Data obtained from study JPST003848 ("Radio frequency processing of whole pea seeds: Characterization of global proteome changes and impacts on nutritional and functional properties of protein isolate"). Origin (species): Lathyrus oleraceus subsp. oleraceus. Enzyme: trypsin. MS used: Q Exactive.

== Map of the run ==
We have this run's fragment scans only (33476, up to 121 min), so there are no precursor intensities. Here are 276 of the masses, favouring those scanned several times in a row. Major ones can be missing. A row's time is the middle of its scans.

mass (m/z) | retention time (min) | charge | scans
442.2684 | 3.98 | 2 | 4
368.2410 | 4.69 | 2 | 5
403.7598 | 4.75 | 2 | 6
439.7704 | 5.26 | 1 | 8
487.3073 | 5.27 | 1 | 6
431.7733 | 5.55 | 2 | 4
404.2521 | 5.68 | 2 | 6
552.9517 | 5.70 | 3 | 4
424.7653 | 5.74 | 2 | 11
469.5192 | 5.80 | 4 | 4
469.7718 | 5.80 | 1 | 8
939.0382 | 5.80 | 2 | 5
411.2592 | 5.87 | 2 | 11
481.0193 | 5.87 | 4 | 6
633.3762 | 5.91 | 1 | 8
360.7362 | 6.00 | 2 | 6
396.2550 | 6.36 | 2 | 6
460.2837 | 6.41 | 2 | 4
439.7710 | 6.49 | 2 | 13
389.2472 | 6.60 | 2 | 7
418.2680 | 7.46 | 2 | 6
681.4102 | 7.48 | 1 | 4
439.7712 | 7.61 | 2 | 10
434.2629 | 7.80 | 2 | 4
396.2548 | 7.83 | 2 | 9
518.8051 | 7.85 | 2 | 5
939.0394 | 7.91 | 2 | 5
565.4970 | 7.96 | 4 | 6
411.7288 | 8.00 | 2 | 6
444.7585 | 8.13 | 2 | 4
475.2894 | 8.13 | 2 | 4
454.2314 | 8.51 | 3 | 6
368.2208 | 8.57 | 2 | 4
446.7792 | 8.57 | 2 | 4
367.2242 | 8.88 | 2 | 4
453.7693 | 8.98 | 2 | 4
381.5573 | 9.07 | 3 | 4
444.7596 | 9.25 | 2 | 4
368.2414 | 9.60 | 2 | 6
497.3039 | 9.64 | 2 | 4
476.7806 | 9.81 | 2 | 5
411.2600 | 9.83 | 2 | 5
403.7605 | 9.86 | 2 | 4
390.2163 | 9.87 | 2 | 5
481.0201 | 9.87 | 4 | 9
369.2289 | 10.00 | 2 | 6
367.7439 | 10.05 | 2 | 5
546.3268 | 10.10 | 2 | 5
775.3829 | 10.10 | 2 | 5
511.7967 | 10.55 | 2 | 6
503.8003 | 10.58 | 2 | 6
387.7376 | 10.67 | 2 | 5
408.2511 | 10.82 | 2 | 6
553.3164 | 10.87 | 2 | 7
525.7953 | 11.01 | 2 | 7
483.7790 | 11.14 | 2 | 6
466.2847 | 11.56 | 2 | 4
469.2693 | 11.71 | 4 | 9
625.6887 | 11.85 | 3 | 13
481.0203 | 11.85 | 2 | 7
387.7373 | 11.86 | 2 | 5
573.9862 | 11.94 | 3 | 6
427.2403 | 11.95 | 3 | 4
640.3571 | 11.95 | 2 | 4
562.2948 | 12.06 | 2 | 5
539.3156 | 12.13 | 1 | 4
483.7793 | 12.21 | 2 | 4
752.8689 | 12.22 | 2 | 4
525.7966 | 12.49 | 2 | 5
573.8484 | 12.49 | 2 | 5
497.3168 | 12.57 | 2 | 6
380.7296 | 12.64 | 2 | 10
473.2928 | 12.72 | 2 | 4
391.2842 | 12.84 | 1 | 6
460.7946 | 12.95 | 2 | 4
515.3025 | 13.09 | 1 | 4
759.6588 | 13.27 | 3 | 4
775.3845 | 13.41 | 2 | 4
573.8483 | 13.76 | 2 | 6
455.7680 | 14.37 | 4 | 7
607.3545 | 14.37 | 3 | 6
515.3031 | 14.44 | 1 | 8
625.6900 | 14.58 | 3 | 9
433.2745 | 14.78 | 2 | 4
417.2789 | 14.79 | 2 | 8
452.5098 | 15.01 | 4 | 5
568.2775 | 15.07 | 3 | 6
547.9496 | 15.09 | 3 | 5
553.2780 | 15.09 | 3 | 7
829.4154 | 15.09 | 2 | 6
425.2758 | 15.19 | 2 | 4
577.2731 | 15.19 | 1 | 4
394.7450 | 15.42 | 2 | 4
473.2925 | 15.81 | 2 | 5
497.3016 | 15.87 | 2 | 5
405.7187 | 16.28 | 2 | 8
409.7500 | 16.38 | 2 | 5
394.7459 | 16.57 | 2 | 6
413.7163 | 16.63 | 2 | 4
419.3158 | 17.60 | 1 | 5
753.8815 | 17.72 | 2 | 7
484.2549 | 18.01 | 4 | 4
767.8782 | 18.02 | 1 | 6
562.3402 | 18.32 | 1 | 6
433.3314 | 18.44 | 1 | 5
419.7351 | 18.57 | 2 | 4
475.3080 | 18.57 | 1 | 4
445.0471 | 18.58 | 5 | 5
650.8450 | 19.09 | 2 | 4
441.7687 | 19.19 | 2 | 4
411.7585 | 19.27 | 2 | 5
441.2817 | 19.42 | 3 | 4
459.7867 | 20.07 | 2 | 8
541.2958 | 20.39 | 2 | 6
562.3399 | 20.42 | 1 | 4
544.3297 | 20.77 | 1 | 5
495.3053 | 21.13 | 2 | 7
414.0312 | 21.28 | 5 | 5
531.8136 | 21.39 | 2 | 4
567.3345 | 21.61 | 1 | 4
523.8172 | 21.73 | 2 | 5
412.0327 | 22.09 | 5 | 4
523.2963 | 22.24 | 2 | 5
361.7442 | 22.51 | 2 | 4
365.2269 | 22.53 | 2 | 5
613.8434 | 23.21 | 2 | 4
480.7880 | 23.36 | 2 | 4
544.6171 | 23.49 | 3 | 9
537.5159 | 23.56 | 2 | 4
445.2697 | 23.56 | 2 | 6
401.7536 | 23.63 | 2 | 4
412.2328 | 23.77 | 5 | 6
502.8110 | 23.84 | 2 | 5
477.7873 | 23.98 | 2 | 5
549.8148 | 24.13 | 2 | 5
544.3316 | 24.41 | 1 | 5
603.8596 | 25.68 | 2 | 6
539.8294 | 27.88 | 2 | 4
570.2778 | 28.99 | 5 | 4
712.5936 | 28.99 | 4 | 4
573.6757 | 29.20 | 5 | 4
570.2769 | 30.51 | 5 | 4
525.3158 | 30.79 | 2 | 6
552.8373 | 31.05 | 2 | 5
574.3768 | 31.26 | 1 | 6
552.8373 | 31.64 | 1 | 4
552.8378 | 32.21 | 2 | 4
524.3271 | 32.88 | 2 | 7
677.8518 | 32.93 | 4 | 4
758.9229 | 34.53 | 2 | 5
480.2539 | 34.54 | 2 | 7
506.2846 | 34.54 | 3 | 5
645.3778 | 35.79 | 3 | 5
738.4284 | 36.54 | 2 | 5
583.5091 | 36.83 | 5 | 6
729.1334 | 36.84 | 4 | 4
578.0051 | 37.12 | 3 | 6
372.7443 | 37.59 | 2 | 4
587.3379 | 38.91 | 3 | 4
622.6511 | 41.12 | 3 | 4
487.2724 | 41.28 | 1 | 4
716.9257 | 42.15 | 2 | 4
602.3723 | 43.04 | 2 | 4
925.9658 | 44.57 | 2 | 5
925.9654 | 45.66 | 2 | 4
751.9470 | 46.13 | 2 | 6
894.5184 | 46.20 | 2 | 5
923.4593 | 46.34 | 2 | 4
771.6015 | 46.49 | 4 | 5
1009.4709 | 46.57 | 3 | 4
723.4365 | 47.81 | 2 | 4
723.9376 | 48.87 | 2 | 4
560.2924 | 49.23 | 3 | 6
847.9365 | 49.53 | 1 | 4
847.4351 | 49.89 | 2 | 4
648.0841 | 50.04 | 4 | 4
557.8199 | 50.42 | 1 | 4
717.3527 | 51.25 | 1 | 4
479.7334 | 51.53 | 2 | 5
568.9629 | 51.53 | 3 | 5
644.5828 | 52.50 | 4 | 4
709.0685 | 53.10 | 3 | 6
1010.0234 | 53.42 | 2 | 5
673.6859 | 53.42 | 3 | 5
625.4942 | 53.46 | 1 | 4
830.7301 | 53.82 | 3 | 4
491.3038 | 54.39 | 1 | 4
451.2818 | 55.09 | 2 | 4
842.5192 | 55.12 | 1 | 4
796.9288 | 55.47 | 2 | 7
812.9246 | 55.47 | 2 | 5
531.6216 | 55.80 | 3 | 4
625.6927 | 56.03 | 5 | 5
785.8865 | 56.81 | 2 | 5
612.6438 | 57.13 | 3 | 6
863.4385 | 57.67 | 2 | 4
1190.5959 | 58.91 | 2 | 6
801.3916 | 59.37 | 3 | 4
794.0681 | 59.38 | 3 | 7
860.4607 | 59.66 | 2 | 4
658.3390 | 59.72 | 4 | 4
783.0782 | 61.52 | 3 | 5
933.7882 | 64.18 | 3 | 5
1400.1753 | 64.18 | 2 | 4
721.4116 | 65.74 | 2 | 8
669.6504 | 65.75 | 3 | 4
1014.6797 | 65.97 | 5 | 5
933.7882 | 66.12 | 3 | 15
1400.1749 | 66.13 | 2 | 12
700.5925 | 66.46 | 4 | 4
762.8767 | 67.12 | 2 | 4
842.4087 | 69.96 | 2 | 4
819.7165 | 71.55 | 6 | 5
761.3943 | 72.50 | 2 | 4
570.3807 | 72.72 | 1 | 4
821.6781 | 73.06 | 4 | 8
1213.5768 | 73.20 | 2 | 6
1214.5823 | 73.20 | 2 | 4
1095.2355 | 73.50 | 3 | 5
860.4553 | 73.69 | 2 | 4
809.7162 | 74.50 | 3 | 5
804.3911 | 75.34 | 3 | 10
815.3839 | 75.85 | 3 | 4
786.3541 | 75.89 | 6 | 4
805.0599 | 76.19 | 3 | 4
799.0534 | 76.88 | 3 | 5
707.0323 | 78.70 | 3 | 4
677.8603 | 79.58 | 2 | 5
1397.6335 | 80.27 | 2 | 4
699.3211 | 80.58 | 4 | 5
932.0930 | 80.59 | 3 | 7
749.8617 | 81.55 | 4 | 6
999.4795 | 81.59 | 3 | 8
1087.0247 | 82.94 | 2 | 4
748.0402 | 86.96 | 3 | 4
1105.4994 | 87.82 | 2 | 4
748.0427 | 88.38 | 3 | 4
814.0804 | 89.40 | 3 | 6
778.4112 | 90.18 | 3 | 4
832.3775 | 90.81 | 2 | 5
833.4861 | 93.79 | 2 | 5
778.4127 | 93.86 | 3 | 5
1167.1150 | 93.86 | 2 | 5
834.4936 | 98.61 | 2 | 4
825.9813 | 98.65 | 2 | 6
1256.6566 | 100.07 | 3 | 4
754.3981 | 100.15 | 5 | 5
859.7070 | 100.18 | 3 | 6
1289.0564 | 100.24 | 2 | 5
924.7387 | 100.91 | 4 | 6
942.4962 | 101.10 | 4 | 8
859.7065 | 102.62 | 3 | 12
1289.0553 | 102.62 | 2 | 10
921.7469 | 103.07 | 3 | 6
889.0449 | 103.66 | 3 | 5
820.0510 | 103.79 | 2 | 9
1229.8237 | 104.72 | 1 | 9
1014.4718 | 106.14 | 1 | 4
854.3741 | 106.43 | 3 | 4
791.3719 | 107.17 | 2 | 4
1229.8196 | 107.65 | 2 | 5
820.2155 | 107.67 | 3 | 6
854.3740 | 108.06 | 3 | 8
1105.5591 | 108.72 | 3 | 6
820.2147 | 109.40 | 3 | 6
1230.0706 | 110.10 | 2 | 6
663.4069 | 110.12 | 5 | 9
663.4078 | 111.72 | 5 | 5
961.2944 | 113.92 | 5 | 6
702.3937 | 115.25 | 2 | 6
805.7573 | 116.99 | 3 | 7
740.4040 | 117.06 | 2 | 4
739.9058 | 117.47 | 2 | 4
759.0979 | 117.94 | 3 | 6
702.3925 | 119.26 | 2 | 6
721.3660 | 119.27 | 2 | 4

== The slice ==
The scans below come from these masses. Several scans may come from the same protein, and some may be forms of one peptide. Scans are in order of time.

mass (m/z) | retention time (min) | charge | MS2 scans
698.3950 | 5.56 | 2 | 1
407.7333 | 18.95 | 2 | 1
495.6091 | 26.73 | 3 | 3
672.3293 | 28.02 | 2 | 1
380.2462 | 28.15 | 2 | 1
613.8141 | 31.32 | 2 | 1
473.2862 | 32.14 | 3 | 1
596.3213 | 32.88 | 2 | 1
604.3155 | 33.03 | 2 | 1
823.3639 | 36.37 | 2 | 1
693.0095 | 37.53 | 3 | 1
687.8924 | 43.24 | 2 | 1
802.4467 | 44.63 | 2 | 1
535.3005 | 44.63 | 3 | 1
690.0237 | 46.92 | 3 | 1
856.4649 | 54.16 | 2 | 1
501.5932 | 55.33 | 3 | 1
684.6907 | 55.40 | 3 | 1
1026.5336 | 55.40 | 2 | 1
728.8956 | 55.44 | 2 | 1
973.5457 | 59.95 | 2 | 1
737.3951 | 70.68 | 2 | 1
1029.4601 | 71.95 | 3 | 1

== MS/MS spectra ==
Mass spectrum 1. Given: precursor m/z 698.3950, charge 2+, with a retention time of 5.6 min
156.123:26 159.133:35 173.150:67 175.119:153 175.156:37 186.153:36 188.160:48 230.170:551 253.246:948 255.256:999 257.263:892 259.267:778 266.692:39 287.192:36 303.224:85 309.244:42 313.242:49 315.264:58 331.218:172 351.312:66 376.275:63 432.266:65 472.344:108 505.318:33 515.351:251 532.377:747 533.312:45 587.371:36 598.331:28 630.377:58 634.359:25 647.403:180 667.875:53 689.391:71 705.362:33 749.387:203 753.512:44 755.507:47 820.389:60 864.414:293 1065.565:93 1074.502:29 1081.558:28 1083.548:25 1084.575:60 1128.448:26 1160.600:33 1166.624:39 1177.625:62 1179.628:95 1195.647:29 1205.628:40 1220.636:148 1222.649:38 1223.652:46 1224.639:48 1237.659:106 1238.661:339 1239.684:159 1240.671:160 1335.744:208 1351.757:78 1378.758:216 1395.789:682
Candidate: (tmt)-TTTTDDK(tmt)R (0.99)
From: Nascent polypeptide-associated complex subunit beta (KIW84_074232, A0A9D4ZXR2)
Labelled peaks: y(2) 532.377 | prec 1395.789 | tag ion 230.170 | b(6) 864.414 | y(2)-NH3 515.351 | b(5) 749.387 | y(3) 647.403 | b(1) 331.218 | y(1) 175.119 | y(7) 1065.565 | a(1) 303.224 | prec-H2O^2+ 689.391 | b(2) 432.266 | y(3)-NH3 630.377 | b(3) 533.312 | a(3) 505.318 | b(4) 634.359

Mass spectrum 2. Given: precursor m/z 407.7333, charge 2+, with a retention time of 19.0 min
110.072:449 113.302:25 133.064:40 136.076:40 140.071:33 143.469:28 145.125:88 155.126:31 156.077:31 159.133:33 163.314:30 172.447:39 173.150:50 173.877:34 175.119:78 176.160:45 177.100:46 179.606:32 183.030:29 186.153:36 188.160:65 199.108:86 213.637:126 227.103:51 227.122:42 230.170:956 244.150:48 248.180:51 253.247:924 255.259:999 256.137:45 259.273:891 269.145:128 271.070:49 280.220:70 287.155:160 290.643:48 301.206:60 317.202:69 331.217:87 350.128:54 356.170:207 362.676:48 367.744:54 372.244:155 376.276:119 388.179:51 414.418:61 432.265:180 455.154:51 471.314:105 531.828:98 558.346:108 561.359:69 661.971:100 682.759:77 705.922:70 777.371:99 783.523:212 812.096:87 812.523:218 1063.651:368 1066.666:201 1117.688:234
Candidate: none found

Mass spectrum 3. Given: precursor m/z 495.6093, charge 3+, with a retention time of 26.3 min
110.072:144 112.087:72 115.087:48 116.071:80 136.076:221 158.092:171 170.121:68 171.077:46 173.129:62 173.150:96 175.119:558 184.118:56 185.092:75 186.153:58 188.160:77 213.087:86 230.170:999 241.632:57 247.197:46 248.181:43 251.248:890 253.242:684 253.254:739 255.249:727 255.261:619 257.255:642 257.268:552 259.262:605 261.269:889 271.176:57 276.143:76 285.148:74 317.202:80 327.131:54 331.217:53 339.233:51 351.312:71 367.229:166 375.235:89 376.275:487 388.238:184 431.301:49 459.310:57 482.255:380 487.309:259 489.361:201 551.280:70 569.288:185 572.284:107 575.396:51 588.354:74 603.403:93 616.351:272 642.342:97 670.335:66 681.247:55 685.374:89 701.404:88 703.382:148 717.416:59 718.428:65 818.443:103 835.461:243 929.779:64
Candidate: (tmt)-HDSTPDNLK(tmt) (0.99)
From: DOMON domain-containing protein (KIW84_046148, A0A9D4XL45)
Labelled peaks: tag ion 230.170 | y(1) 376.275 | b(2) 482.255 | y(2) 489.361 | b(3) 569.288 | b(1) 367.229 | Imm-H 110.072 | a(4) 642.342 | y(3) 603.403 | y(4)-NH3 701.404 | b(3)-H2O^2+ 276.143 | b(3)^2+ 285.148 | b(3)-H2O 551.280 | b(4) 670.335 | y(4) 718.428 | b(2)^2+ 241.632 | b(1)^2+ 184.118 | a(1) 339.233

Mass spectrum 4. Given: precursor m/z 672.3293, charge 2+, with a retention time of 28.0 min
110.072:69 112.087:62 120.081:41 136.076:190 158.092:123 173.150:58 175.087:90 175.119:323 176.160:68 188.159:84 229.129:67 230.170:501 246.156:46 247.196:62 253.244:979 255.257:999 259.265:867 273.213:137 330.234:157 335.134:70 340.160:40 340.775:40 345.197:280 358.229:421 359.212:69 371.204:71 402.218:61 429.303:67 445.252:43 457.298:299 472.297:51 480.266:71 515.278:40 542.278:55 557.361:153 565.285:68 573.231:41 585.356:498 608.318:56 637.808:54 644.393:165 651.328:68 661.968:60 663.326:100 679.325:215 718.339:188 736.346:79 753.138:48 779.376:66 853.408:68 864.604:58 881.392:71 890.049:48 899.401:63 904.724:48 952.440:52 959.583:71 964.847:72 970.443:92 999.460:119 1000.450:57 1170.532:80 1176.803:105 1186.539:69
Candidate: unassigned

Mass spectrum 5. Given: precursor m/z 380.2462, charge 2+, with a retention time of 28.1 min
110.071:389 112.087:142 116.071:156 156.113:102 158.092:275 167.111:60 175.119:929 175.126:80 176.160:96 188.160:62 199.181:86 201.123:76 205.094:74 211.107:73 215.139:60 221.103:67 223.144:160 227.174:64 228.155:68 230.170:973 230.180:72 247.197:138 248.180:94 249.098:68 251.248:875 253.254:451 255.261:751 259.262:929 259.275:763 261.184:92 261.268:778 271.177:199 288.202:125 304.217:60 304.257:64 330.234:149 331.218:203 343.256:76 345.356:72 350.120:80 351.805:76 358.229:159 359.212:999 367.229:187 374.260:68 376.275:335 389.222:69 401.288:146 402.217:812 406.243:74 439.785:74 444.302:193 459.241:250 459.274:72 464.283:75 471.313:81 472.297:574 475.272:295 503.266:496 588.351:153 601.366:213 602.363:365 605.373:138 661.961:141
Candidate: no reliable match

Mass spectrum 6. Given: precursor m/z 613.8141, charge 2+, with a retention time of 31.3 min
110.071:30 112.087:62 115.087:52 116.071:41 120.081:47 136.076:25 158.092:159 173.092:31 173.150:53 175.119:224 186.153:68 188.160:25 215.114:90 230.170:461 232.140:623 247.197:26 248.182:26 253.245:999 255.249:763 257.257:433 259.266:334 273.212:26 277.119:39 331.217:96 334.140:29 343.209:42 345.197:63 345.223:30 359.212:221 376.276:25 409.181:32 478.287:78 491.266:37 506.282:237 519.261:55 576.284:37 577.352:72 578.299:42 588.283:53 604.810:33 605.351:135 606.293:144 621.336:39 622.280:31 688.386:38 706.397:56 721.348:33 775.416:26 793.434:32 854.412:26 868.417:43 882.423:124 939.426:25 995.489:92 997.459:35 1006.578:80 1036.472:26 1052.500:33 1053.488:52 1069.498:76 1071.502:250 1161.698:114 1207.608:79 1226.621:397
Candidate: (tmt)-EFVTSSDGR (0.99)
From: Long chain acyl-CoA synthetase 8 (KIW84_053074, A0A9D4WRR2)
Labelled peaks: y(2) 232.140 | tag ion 230.170 | prec 1226.621 | b(2) 506.282 | y(1) 175.119 | b(1) 359.212 | y(1)-NH3 158.092 | b(3) 605.351 | a(1) 331.217 | b(7) 995.489 | y(2)-NH3 215.114 | a(2) 478.287 | a(3) 577.352 | Imm-R-NH3 112.087 | b(4) 706.397 | Imm-F 120.081 | y(8) 868.417 | b(4)-H2O 688.386 | y(7) 721.348 | prec-H2O^2+ 604.810 | b(5) 793.434 | y(6) 622.280 | b(5)-H2O 775.416

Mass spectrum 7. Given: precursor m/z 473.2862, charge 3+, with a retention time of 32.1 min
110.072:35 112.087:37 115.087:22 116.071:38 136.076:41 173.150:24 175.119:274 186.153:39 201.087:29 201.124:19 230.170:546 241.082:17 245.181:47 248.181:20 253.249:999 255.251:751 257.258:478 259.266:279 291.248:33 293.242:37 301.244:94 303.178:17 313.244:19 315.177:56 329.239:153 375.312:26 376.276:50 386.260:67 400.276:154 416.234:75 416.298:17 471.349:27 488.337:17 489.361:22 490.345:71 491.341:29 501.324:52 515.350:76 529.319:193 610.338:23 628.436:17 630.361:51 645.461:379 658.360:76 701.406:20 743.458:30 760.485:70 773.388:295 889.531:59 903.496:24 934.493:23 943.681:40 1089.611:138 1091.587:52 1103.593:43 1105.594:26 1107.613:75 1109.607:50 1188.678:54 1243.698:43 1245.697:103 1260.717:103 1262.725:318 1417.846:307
Candidate: (tmt)-VAEEDLK(tmt)R (0.99)
From: T-complex protein 1 subunit eta (KIW84_020727, A0A9D4YAC2)
Labelled peaks: tag ion 230.170 | y(3) 645.461 | prec 1417.846 | b(5) 773.388 | y(1) 175.119 | b(3) 529.319 | b(2) 400.276 | b(1) 329.239 | y(7) 1089.611 | a(1) 301.244 | y(2)-NH3 515.350 | b(4) 658.360 | y(4) 760.485 | y(5) 889.531 | a(3) 501.324 | Imm-R-NH3 112.087 | y(4)-NH3 743.458 | y(3)-NH3 628.436

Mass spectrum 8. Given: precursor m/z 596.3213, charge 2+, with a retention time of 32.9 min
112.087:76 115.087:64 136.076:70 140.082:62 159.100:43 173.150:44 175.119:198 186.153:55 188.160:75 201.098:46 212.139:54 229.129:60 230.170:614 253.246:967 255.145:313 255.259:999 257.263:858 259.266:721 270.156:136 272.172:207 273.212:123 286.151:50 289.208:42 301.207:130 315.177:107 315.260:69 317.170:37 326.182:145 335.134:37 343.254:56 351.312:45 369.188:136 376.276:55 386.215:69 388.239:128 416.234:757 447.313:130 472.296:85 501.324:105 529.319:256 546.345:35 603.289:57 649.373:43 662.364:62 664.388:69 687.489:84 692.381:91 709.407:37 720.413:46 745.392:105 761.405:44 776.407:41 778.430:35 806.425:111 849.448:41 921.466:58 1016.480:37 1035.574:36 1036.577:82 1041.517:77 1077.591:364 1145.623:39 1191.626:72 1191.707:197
Candidate: (tmt)-ADNIYPNR (0.60); (tmt)-ADNIYNPR (0.05)
The peaks leave doubt about the order of one residue pair.
From: PROP1-like PPR domain-containing protein (KIW84_032675, A0A9D5AZ05), if the peptide is right
Labelled peaks, taking the likeliest candidate: b(2) 416.234 | tag ion 230.170 | y(1) 175.119 | y(3)-NH3 369.188 | b(1) 301.207 | a(2) 388.239 | a(1) 273.212 | b(5) 806.425 | Imm-R-NH3 112.087 | prec 1191.626 | Imm-Y 136.076 | y(3) 386.215 | y(5) 662.364 | y(6) 776.407 | a(5) 778.430

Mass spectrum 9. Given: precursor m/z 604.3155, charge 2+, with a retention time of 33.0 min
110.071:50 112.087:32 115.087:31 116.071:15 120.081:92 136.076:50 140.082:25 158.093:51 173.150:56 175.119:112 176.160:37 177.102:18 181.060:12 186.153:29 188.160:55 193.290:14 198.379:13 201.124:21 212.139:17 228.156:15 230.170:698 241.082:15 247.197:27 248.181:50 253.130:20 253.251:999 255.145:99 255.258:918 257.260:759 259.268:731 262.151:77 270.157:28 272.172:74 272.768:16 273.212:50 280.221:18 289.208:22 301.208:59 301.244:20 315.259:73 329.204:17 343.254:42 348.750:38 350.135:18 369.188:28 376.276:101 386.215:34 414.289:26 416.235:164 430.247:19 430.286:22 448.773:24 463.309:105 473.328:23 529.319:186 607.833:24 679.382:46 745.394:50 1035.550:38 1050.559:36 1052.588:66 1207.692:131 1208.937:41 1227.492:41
Candidate: no reliable match

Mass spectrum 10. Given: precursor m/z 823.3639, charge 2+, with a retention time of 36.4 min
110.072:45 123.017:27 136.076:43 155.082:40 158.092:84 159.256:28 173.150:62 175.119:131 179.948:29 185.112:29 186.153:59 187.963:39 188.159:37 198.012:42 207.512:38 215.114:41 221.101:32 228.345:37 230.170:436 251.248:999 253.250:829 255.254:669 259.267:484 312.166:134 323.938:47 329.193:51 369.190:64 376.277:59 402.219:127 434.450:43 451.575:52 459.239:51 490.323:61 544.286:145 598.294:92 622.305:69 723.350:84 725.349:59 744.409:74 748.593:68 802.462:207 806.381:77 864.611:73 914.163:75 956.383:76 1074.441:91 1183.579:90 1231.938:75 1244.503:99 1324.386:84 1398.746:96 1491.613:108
Candidate: [+229.1629]-GDGYTTC[+45.9877]EASGPGR (0.90)
From: Vacuolar-sorting receptor 1 (KIW84_065788, A0A9D4WDZ6)
Labelled peaks: tag ion 230.170 | y(6) 544.286 | y(3)-NH3 312.166 | y(1) 175.119 | b(2) 402.219 | y(12) 1244.503 | y(1)-NH3 158.092 | b(5) 723.350 | b(6)-H2O 806.381 | b(4) 622.305 | y(4)-NH3 369.190 | b(3) 459.239 | y(3) 329.193 | Imm-Y 136.076 | y(2)-NH3 215.114

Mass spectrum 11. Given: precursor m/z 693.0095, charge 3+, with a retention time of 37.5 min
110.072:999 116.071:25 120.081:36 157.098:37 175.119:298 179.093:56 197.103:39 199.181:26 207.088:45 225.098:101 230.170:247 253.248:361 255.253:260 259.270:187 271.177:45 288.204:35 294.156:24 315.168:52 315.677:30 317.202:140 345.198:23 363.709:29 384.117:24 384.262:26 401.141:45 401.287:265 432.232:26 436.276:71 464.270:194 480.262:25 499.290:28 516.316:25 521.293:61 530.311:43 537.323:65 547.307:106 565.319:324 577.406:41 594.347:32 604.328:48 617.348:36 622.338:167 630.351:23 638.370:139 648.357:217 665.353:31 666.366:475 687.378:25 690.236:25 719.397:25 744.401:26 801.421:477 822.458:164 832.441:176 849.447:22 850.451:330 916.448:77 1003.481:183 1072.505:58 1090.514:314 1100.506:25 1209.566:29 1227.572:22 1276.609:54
Candidate: (tmt)-SFTTPSHSSDGGGNDIIR (0.99)
From: Reticulon-like protein (KIW84_024830, A0A9D5B868)
Labelled peaks: Imm-H 110.072 | y(8) 801.421 | b(4) 666.366 | b(6) 850.451 | b(3) 565.319 | y(11) 1090.514 | y(1) 175.119 | y(3) 401.287 | tag ion 230.170 | b(4)-H2O 648.357 | b(2) 464.270 | y(10) 1003.481 | b(6)-H2O 832.441 | a(6) 822.458 | b(1) 317.202 | a(4) 638.370 | b(3)-H2O 547.307 | int SH 225.098 | y(9) 916.448 | a(2) 436.276 | a(3) 537.323 | y(11)-H2O 1072.505 | b(10) 1276.609 | y(2)-NH3 271.177 | int SH-H2O 207.088 | int SH-CO 197.103 | Imm-F 120.081 | y(2) 288.204 | y(12)-H2O 1209.566 | y(4)-NH3 499.290 | y(7) 744.401 | y(3)-NH3 384.262 | y(4) 516.316 | y(6) 687.378 | y(12) 1227.572

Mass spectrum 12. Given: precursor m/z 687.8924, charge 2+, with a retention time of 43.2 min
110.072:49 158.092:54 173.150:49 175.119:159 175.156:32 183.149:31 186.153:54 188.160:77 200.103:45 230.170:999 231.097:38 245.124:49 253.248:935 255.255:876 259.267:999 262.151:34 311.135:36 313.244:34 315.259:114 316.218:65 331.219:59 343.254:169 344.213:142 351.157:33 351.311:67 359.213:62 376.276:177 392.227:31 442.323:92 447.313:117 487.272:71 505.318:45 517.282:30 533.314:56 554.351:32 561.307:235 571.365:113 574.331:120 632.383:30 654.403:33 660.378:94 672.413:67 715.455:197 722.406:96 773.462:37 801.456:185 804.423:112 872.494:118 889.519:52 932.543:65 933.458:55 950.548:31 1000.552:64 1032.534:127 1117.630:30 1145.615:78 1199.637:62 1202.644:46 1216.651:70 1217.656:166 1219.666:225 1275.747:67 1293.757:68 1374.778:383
Candidate: (tmt)-LVETEAQLSR (0.99)
From: Plant intracellular Ras-group- LRR protein 1 (KIW84_053441, A0A9D4WV31)
Labelled peaks: tag ion 230.170 | prec 1374.778 | b(5) 801.456 | b(1) 343.254 | y(1) 175.119 | y(9) 1032.534 | y(5) 574.331 | b(6) 872.494 | a(1) 315.259 | b(3) 571.365 | y(7) 804.423 | b(2) 442.323 | b(4) 672.413 | b(7) 1000.552 | y(8) 933.458 | y(1)-NH3 158.092 | y(2)-NH3 245.124 | a(5) 773.462 | y(2) 262.151 | b(4)-H2O 654.403

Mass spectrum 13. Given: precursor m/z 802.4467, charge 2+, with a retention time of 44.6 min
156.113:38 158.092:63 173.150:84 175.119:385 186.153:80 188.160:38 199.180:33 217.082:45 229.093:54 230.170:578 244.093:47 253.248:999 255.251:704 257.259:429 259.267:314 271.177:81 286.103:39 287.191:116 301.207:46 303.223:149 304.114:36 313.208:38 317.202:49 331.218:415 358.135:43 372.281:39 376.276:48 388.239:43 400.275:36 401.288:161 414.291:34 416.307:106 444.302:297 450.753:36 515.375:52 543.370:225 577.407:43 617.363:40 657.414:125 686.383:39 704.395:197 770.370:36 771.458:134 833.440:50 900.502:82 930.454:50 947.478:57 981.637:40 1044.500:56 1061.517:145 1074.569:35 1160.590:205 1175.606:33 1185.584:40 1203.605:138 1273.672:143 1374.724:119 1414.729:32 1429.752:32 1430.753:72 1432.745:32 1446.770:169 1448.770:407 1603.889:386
Candidate: (tmt)-TIVNNESSEIIR (0.99)
From: GST C-terminal domain-containing protein (KIW84_073358, A0A9D4ZX85)
Labelled peaks: tag ion 230.170 | b(1) 331.218 | prec 1603.889 | y(1) 175.119 | b(2) 444.302 | b(3) 543.370 | y(10) 1160.590 | y(6) 704.395 | y(3) 401.288 | a(1) 303.223 | y(9) 1061.517 | y(11) 1273.672 | b(9) 1203.605 | b(5) 771.458 | b(4) 657.414 | a(2) 416.307 | b(6) 900.502 | y(2)-NH3 271.177 | y(1)-NH3 158.092 | y(8) 947.478 | y(9)-NH3 1044.500 | a(3) 515.375 | y(7) 833.440 | y(8)-NH3 930.454 | int NNE 358.135 | y(5) 617.363 | b(9)-H2O 1185.584 | int ESS-H2O 286.103 | y(6)-H2O 686.383 | int ESS 304.114 | b(8) 1074.569 | a(9) 1175.606

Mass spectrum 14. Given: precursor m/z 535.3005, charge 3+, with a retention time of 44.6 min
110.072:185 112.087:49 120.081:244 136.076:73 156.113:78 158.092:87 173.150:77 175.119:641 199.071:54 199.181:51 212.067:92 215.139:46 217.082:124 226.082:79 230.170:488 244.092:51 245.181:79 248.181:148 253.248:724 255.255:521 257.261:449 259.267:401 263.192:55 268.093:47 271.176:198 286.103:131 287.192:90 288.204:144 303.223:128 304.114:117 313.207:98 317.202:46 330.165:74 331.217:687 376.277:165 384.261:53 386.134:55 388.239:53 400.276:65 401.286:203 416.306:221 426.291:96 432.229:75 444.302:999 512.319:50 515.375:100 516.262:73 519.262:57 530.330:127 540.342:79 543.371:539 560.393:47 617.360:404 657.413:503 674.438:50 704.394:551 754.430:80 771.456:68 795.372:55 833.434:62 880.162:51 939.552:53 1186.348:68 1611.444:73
Same neutral mass as scan 13, in a different charge state and at about the same time. Recurring here: scan 13's b(3), b(4), b(5), y(1), y(3), y(5), y(6) and y(7).
Candidate: (tmt)-TIVNNESSEIIR (0.99)
From: GST C-terminal domain-containing protein (KIW84_073358, A0A9D4ZX85)
Labelled peaks: b(2) 444.302 | b(1) 331.217 | y(1) 175.119 | y(6) 704.394 | b(3) 543.371 | b(4) 657.413 | tag ion 230.170 | y(5) 617.360 | a(2) 416.306 | y(3) 401.286 | y(2)-NH3 271.176 | y(2) 288.204 | int ESS-H2O 286.103 | a(1) 303.223 | y(4) 530.330 | int ES 217.082 | int ESS 304.114 | a(3) 515.375 | b(2)-H2O 426.291 | y(1)-NH3 158.092 | b(5)-NH3 754.430 | int NE-H2O 226.082 | int SEI 330.165 | b(5) 771.456 | y(7) 833.434 | int ES-H2O 199.071 | y(3)-NH3 384.261 | int NE 244.092 | y(4)-H2O 512.319 | Imm-R-NH3 112.087

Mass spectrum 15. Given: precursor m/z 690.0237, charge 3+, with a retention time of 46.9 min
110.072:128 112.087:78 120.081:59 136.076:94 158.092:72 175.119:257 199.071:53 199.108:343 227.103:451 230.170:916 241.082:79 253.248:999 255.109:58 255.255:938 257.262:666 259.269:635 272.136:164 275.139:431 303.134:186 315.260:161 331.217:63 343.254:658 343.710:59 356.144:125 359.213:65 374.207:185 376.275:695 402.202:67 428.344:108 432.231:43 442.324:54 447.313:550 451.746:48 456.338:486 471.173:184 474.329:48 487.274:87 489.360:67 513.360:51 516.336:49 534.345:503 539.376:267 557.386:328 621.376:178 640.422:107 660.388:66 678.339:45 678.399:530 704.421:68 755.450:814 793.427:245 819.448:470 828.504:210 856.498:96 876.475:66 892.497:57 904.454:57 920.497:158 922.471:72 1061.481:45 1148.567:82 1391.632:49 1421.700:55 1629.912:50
Candidate: (tmt)-LITM(ox)DTPEEDGSSAK(tmt) (0.99)
From: Vacuolar-sorting receptor 1 (KIW84_065788, A0A9D4WDZ6)
Labelled peaks: tag ion 230.170 | b(5)-CH4SO 755.450 | y(1) 376.275 | b(1) 343.254 | y(2) 447.313 | y(5) 678.399 | y(3) 534.345 | b(2) 456.338 | b(5) 819.448 | b(3) 557.386 | b(3)-H2O 539.376 | y(6) 793.427 | int PEED 471.173 | y(4) 621.376 | a(1) 315.260 | b(6) 920.497 | int PEE 356.144 | a(2) 428.344 | b(4)-CH4SO 640.422 | b(6)-CH4SO 856.498 | y(9) 1148.567 | y(7) 922.471 | b(4) 704.421 | y(5)-H2O 660.388 | a(6) 892.497 | y(7)-H2O 904.454 | y(3)-H2O 516.336

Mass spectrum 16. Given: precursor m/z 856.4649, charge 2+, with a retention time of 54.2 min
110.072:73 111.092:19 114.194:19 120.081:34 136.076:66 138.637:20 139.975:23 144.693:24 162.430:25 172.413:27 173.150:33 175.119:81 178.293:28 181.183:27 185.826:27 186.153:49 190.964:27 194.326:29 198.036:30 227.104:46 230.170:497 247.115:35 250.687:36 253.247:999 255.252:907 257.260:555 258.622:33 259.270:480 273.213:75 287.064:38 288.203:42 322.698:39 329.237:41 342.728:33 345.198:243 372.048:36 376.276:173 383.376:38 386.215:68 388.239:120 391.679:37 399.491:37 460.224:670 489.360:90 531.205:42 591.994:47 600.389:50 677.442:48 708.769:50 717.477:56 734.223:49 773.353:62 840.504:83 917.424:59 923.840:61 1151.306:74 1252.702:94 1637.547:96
Candidate: (tmt)-DDPESVYSTLK(tmt) (0.80)
From: Proteasome activator subunit 4 (KIW84_054632, A0A9D4WVV0), if the peptide is right
Labelled peaks: b(2) 460.224 | tag ion 230.170 | b(1) 345.198 | y(1) 376.276 | y(9) 1252.702 | y(2) 489.360 | y(5) 840.504 | Imm-Y 136.076 | b(5) 773.353 | y(4) 677.442

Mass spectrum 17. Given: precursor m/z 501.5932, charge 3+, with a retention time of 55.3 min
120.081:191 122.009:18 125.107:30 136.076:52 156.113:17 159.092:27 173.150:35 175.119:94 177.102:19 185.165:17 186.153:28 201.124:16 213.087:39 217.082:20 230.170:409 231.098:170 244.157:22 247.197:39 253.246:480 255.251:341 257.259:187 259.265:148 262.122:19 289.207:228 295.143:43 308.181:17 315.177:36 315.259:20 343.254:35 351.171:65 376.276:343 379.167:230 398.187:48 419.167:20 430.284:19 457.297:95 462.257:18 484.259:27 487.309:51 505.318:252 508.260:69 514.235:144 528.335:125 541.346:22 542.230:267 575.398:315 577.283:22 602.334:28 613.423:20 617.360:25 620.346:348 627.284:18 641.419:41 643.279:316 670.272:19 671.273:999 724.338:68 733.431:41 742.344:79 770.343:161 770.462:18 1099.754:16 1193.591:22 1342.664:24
Candidate: [+229.1629]-C[+45.9877]YEVIDEK[+229.1629] (0.90)
From: Reticulon-like protein (KIW84_024830, A0A9D5B868)
Labelled peaks: b(3) 671.273 | tag ion 230.170 | y(3) 620.346 | y(1) 376.276 | a(3) 643.279 | b(2) 542.230 | y(2) 505.318 | b(1) 379.167 | b(4) 770.343 | a(2) 514.235 | a(4) 742.344 | a(1) 351.171 | Imm-Y 136.076 | y(2)-H2O 487.309 | y(4) 733.431 | y(3)-H2O 602.334 | y(2)-H2O^2+ 244.157

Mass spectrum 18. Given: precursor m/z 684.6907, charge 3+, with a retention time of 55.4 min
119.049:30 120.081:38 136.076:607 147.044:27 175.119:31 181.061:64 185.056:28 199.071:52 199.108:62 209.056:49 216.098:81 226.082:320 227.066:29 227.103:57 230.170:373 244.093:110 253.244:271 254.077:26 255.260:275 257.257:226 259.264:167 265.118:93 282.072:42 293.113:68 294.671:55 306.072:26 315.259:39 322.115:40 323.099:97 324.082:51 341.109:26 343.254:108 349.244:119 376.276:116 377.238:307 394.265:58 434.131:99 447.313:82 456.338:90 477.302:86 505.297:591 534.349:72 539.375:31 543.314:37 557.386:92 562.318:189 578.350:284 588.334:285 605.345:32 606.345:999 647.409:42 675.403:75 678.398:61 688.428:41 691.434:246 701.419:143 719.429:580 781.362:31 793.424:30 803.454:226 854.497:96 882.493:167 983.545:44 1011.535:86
Against scan 15, this peptide measures about 16.00 Da lighter. Recurring here: scan 15's b(1), b(2), b(3), y(1), y(2), y(3), y(5) and y(6). Moved by the same mass: scan 15's b(4) to 688.428, b(5) to 803.454.
Candidate: (tmt)-LITMDTPEEDGSSAK(tmt) (0.90)
From: Vacuolar-sorting receptor 1 (KIW84_065788, A0A9D4WDZ6)
Labelled peaks: tag ion 230.170 | b(5) 803.454 | y(1) 376.276 | b(1) 343.254 | b(3) 557.386 | b(2) 456.338 | y(2) 447.313 | y(3) 534.349 | y(5) 678.398 | b(7)-H2O 983.545 | b(4) 688.428 | a(1) 315.259 | b(3)-H2O 539.375 | y(6) 793.424

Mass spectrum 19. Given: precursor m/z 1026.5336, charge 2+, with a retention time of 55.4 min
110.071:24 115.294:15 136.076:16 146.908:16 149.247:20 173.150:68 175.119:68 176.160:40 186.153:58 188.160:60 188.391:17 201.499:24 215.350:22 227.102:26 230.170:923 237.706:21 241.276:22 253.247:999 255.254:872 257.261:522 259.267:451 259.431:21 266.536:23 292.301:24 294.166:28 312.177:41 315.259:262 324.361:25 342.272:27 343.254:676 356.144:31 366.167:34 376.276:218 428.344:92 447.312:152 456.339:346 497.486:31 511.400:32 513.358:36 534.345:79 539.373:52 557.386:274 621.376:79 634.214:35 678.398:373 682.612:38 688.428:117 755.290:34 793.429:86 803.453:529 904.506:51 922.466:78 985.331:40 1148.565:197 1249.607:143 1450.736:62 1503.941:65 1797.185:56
The same neutral mass as scan 18, at another charge and at about the same time. Recurring here: that scan's b(3), b(4), b(5), y(1), y(2), y(3), y(5) and y(6).
Candidate: (tmt)-LITMDTPEEDGSSAK(tmt) (0.99)
From: Vacuolar-sorting receptor 1 (KIW84_065788, A0A9D4WDZ6)
Labelled peaks: tag ion 230.170 | b(1) 343.254 | b(5) 803.453 | y(5) 678.398 | b(2) 456.339 | b(3) 557.386 | a(1) 315.259 | y(1) 376.276 | y(9) 1148.565 | y(2) 447.312 | y(10) 1249.607 | b(4) 688.428 | a(2) 428.344 | y(6) 793.429 | y(3) 534.345 | y(4) 621.376 | y(7) 922.466 | b(3)-H2O 539.373 | b(6) 904.506 | int PEE 356.144 | int PE 227.102

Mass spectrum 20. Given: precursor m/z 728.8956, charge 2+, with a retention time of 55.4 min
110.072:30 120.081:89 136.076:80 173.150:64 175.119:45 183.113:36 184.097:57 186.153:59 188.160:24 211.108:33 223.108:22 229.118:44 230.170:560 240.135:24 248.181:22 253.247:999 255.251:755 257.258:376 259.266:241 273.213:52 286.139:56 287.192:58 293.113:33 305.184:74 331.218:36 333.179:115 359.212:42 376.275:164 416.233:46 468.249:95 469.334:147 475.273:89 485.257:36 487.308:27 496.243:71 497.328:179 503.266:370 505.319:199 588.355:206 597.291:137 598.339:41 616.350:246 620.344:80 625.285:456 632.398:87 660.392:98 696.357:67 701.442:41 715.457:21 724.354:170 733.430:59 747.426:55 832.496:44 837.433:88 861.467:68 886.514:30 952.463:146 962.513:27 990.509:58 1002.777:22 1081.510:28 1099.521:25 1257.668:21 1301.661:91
Compared with scan 17, the neutral mass is about 45.98 Da lighter. Shared peaks include that scan's y(1), y(2), y(3) and y(4). Moved by the same mass: scan 17's b(1) to 333.179, b(2) to 496.243, b(3) to 625.285, b(4) to 724.354.
Candidate: [+229.1629]-CYEVIDEK[+229.1629] (0.90)
From: Reticulon-like protein (KIW84_024830, A0A9D5B868)
Labelled peaks: tag ion 230.170 | b(3) 625.285 | y(2) 505.319 | b(4) 724.354 | y(1) 376.275 | b(6) 952.463 | a(3) 597.291 | b(1) 333.179 | a(2) 468.249 | b(5) 837.433 | y(3) 620.344 | Imm-Y 136.076 | a(1) 305.184 | b(2) 496.243 | a(4) 696.357 | y(4) 733.430 | y(5) 832.496 | b(7) 1081.510 | y(2)-H2O 487.308

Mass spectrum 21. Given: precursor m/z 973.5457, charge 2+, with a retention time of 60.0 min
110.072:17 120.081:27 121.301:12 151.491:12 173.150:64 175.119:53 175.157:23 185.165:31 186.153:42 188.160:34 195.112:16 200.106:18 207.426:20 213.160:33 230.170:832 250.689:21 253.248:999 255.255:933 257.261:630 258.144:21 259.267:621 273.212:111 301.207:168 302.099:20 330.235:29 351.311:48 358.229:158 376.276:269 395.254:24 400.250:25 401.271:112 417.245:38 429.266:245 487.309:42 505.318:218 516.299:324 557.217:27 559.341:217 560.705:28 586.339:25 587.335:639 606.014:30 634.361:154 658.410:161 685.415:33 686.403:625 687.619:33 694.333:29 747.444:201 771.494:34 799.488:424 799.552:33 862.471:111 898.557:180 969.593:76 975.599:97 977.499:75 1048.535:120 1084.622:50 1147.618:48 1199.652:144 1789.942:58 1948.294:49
Candidate: (tmt)-AGASAVLVADDIEEK(tmt) (0.99)
From: Vacuolar-sorting receptor 1 (KIW84_065788, A0A9D4WDZ6)
Labelled peaks: tag ion 230.170 | b(5) 587.335 | b(6) 686.403 | b(7) 799.488 | b(4) 516.299 | y(1) 376.276 | b(3) 429.266 | y(2) 505.318 | a(5) 559.341 | y(4) 747.444 | b(8) 898.557 | b(1) 301.207 | a(6) 658.410 | b(2) 358.229 | y(3) 634.361 | b(11) 1199.652 | y(7) 1048.535 | a(3) 401.271 | y(5) 862.471 | a(1) 273.212 | b(9) 969.593 | y(6) 977.499 | b(10) 1084.622 | y(2)-H2O 487.309 | a(7) 771.494 | int VL 213.160 | int VL-CO 185.165 | a(2) 330.235 | int SAV 258.144 | int ADD 302.099

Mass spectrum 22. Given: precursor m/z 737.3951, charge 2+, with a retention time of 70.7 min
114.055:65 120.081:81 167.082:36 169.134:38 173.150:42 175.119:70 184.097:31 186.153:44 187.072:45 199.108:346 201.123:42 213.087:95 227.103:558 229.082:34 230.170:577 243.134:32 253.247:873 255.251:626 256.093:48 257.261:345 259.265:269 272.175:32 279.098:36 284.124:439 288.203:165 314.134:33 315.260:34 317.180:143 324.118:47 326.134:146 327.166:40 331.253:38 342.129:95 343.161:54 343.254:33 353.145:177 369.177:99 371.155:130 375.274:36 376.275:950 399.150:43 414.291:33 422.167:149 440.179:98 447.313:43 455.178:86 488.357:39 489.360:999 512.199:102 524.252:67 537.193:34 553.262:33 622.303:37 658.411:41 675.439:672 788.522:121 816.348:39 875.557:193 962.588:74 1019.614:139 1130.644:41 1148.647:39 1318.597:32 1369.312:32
Candidate: (ac)-ADPEGSSLWLK(tmt) (0.99)
From: Long chain acyl-CoA synthetase 8 (KIW84_053074, A0A9D4WRR2)
Labelled peaks: y(2) 489.360 | y(1) 376.275 | y(3) 675.439 | tag ion 230.170 | int PEG 284.124 | y(5) 875.557 | b(3) 326.134 | y(7) 1019.614 | int PEGS 371.155 | y(4) 788.522 | b(5) 512.199 | int DPE 342.129 | b(4) 455.178 | y(6) 962.588 | b(1) 114.055 | int DPE-H2O 324.118 | int DPEG 399.150 | y(8)-H2O 1130.644 | y(3)-NH3 658.411 | y(8) 1148.647 | b(2) 229.082

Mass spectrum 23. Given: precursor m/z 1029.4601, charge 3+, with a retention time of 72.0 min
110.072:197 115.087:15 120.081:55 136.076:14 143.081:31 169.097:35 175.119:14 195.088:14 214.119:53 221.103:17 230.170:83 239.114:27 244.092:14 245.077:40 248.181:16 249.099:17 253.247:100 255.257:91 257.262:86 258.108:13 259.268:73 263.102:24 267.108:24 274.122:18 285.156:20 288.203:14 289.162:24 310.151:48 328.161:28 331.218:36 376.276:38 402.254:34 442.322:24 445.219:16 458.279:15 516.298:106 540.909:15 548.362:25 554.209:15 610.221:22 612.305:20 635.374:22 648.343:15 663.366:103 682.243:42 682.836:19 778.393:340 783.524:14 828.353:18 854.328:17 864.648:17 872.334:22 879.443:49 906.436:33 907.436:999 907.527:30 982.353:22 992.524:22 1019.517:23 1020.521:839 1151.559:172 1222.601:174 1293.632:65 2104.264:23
Candidate: (tmt)-TANFDELMAAAAAAAENGEHGDNEEHTA (0.90)
From: DNA/RNA-binding protein Alba-like domain-containing protein (KIW84_077050, A0A9D5A237)
Labelled peaks: b(6) 907.436 | b(7) 1020.521 | b(5) 778.393 | Imm-H 110.072 | b(9) 1222.601 | b(8) 1151.559 | b(3) 516.298 | b(4) 663.366 | tag ion 230.170 | b(10) 1293.632 | Imm-F 120.081 | int AAA 214.119 | a(6) 879.443 | y(3)-H2O 310.151 | int DE 245.077 | b(1) 331.218 | b(2) 402.254 | int AA 143.081 | y(3) 328.161 | int HT 239.114 | int FD 263.102 | int EH 267.108 | a(4) 635.374 | y(8) 872.334 | a(7) 992.524 | int AAAA 285.156 | int MAA 274.122 | int HT-H2O 221.103 | y(8)-H2O 854.328 | int EH-H2O 249.099 | int AA-CO 115.087 | int EN 244.092 | int HG 195.088

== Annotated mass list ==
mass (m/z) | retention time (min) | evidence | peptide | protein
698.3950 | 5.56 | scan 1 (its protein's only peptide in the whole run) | (tmt)-TTTTDDK(tmt)R | Nascent polypeptide-associated complex subunit beta (A0A9D4ZXR2) (rests on one peptide)
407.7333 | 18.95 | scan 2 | unknown | -
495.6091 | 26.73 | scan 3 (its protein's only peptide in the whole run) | (tmt)-HDSTPDNLK(tmt) | DOMON domain-containing protein (A0A9D4XL45) (rests on one peptide)
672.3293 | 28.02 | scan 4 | unknown | -
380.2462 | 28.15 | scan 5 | unknown | -
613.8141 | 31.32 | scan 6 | (tmt)-EFVTSSDGR | Long chain acyl-CoA synthetase 8 (A0A9D4WRR2)
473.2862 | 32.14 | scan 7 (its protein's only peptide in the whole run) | (tmt)-VAEEDLK(tmt)R | T-complex protein 1 subunit eta (A0A9D4YAC2) (rests on one peptide)
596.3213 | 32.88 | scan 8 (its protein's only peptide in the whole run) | (tmt)-ADNIYPNR (uncertain) | PROP1-like PPR domain-containing protein (A0A9D5AZ05), if the peptide is right (rests on one peptide)
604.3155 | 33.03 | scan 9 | unknown | -
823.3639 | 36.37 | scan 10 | [+229.1629]-GDGYTTC[+45.9877]EASGPGR | Vacuolar-sorting receptor 1 (A0A9D4WDZ6)
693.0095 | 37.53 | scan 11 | (tmt)-SFTTPSHSSDGGGNDIIR | Reticulon-like protein (A0A9D5B868)
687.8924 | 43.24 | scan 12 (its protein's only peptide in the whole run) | (tmt)-LVETEAQLSR | Plant intracellular Ras-group- LRR protein 1 (A0A9D4WV31) (rests on one peptide)
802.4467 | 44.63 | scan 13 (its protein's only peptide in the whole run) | (tmt)-TIVNNESSEIIR | GST C-terminal domain-containing protein (A0A9D4ZX85) (rests on one peptide)
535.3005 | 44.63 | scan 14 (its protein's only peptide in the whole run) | (tmt)-TIVNNESSEIIR | GST C-terminal domain-containing protein (A0A9D4ZX85) (rests on one peptide)
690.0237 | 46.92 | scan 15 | (tmt)-LITM(ox)DTPEEDGSSAK(tmt) | Vacuolar-sorting receptor 1 (A0A9D4WDZ6)
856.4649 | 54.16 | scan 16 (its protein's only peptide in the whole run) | (tmt)-DDPESVYSTLK(tmt) (uncertain) | Proteasome activator subunit 4 (A0A9D4WVV0), if the peptide is right (rests on one peptide)
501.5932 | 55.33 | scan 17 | [+229.1629]-C[+45.9877]YEVIDEK[+229.1629] | Reticulon-like protein (A0A9D5B868)
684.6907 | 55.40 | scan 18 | (tmt)-LITMDTPEEDGSSAK(tmt) | Vacuolar-sorting receptor 1 (A0A9D4WDZ6)
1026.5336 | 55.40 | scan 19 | (tmt)-LITMDTPEEDGSSAK(tmt) | Vacuolar-sorting receptor 1 (A0A9D4WDZ6)
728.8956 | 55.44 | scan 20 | [+229.1629]-CYEVIDEK[+229.1629] | Reticulon-like protein (A0A9D5B868)
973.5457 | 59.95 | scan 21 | (tmt)-AGASAVLVADDIEEK(tmt) | Vacuolar-sorting receptor 1 (A0A9D4WDZ6)
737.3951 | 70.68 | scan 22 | (ac)-ADPEGSSLWLK(tmt) | Long chain acyl-CoA synthetase 8 (A0A9D4WRR2)
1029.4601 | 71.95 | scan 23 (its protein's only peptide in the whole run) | (tmt)-TANFDELMAAAAAAAENGEHGDNEEHTA | DNA/RNA-binding protein Alba-like domain-containing protein (A0A9D5A237) (rests on one peptide)

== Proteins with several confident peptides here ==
- Scans 6 and 22: 2 peptides of Long chain acyl-CoA synthetase 8 (KIW84_053074, A0A9D4WRR2). These scans cover residues 2-12 and 116-124 of its 726 residues.
- Scans 10, 15, 18, 19 and 21: 3 peptides of Vacuolar-sorting receptor 1 (KIW84_065788, A0A9D4WDZ6). These scans cover residues 116-145 and 460-473 of its 630 residues.
- Scans 11, 17 and 20: 2 peptides of Reticulon-like protein (KIW84_024830, A0A9D5B868). These scans cover residues 38-55 and 217-224 of its 240 residues.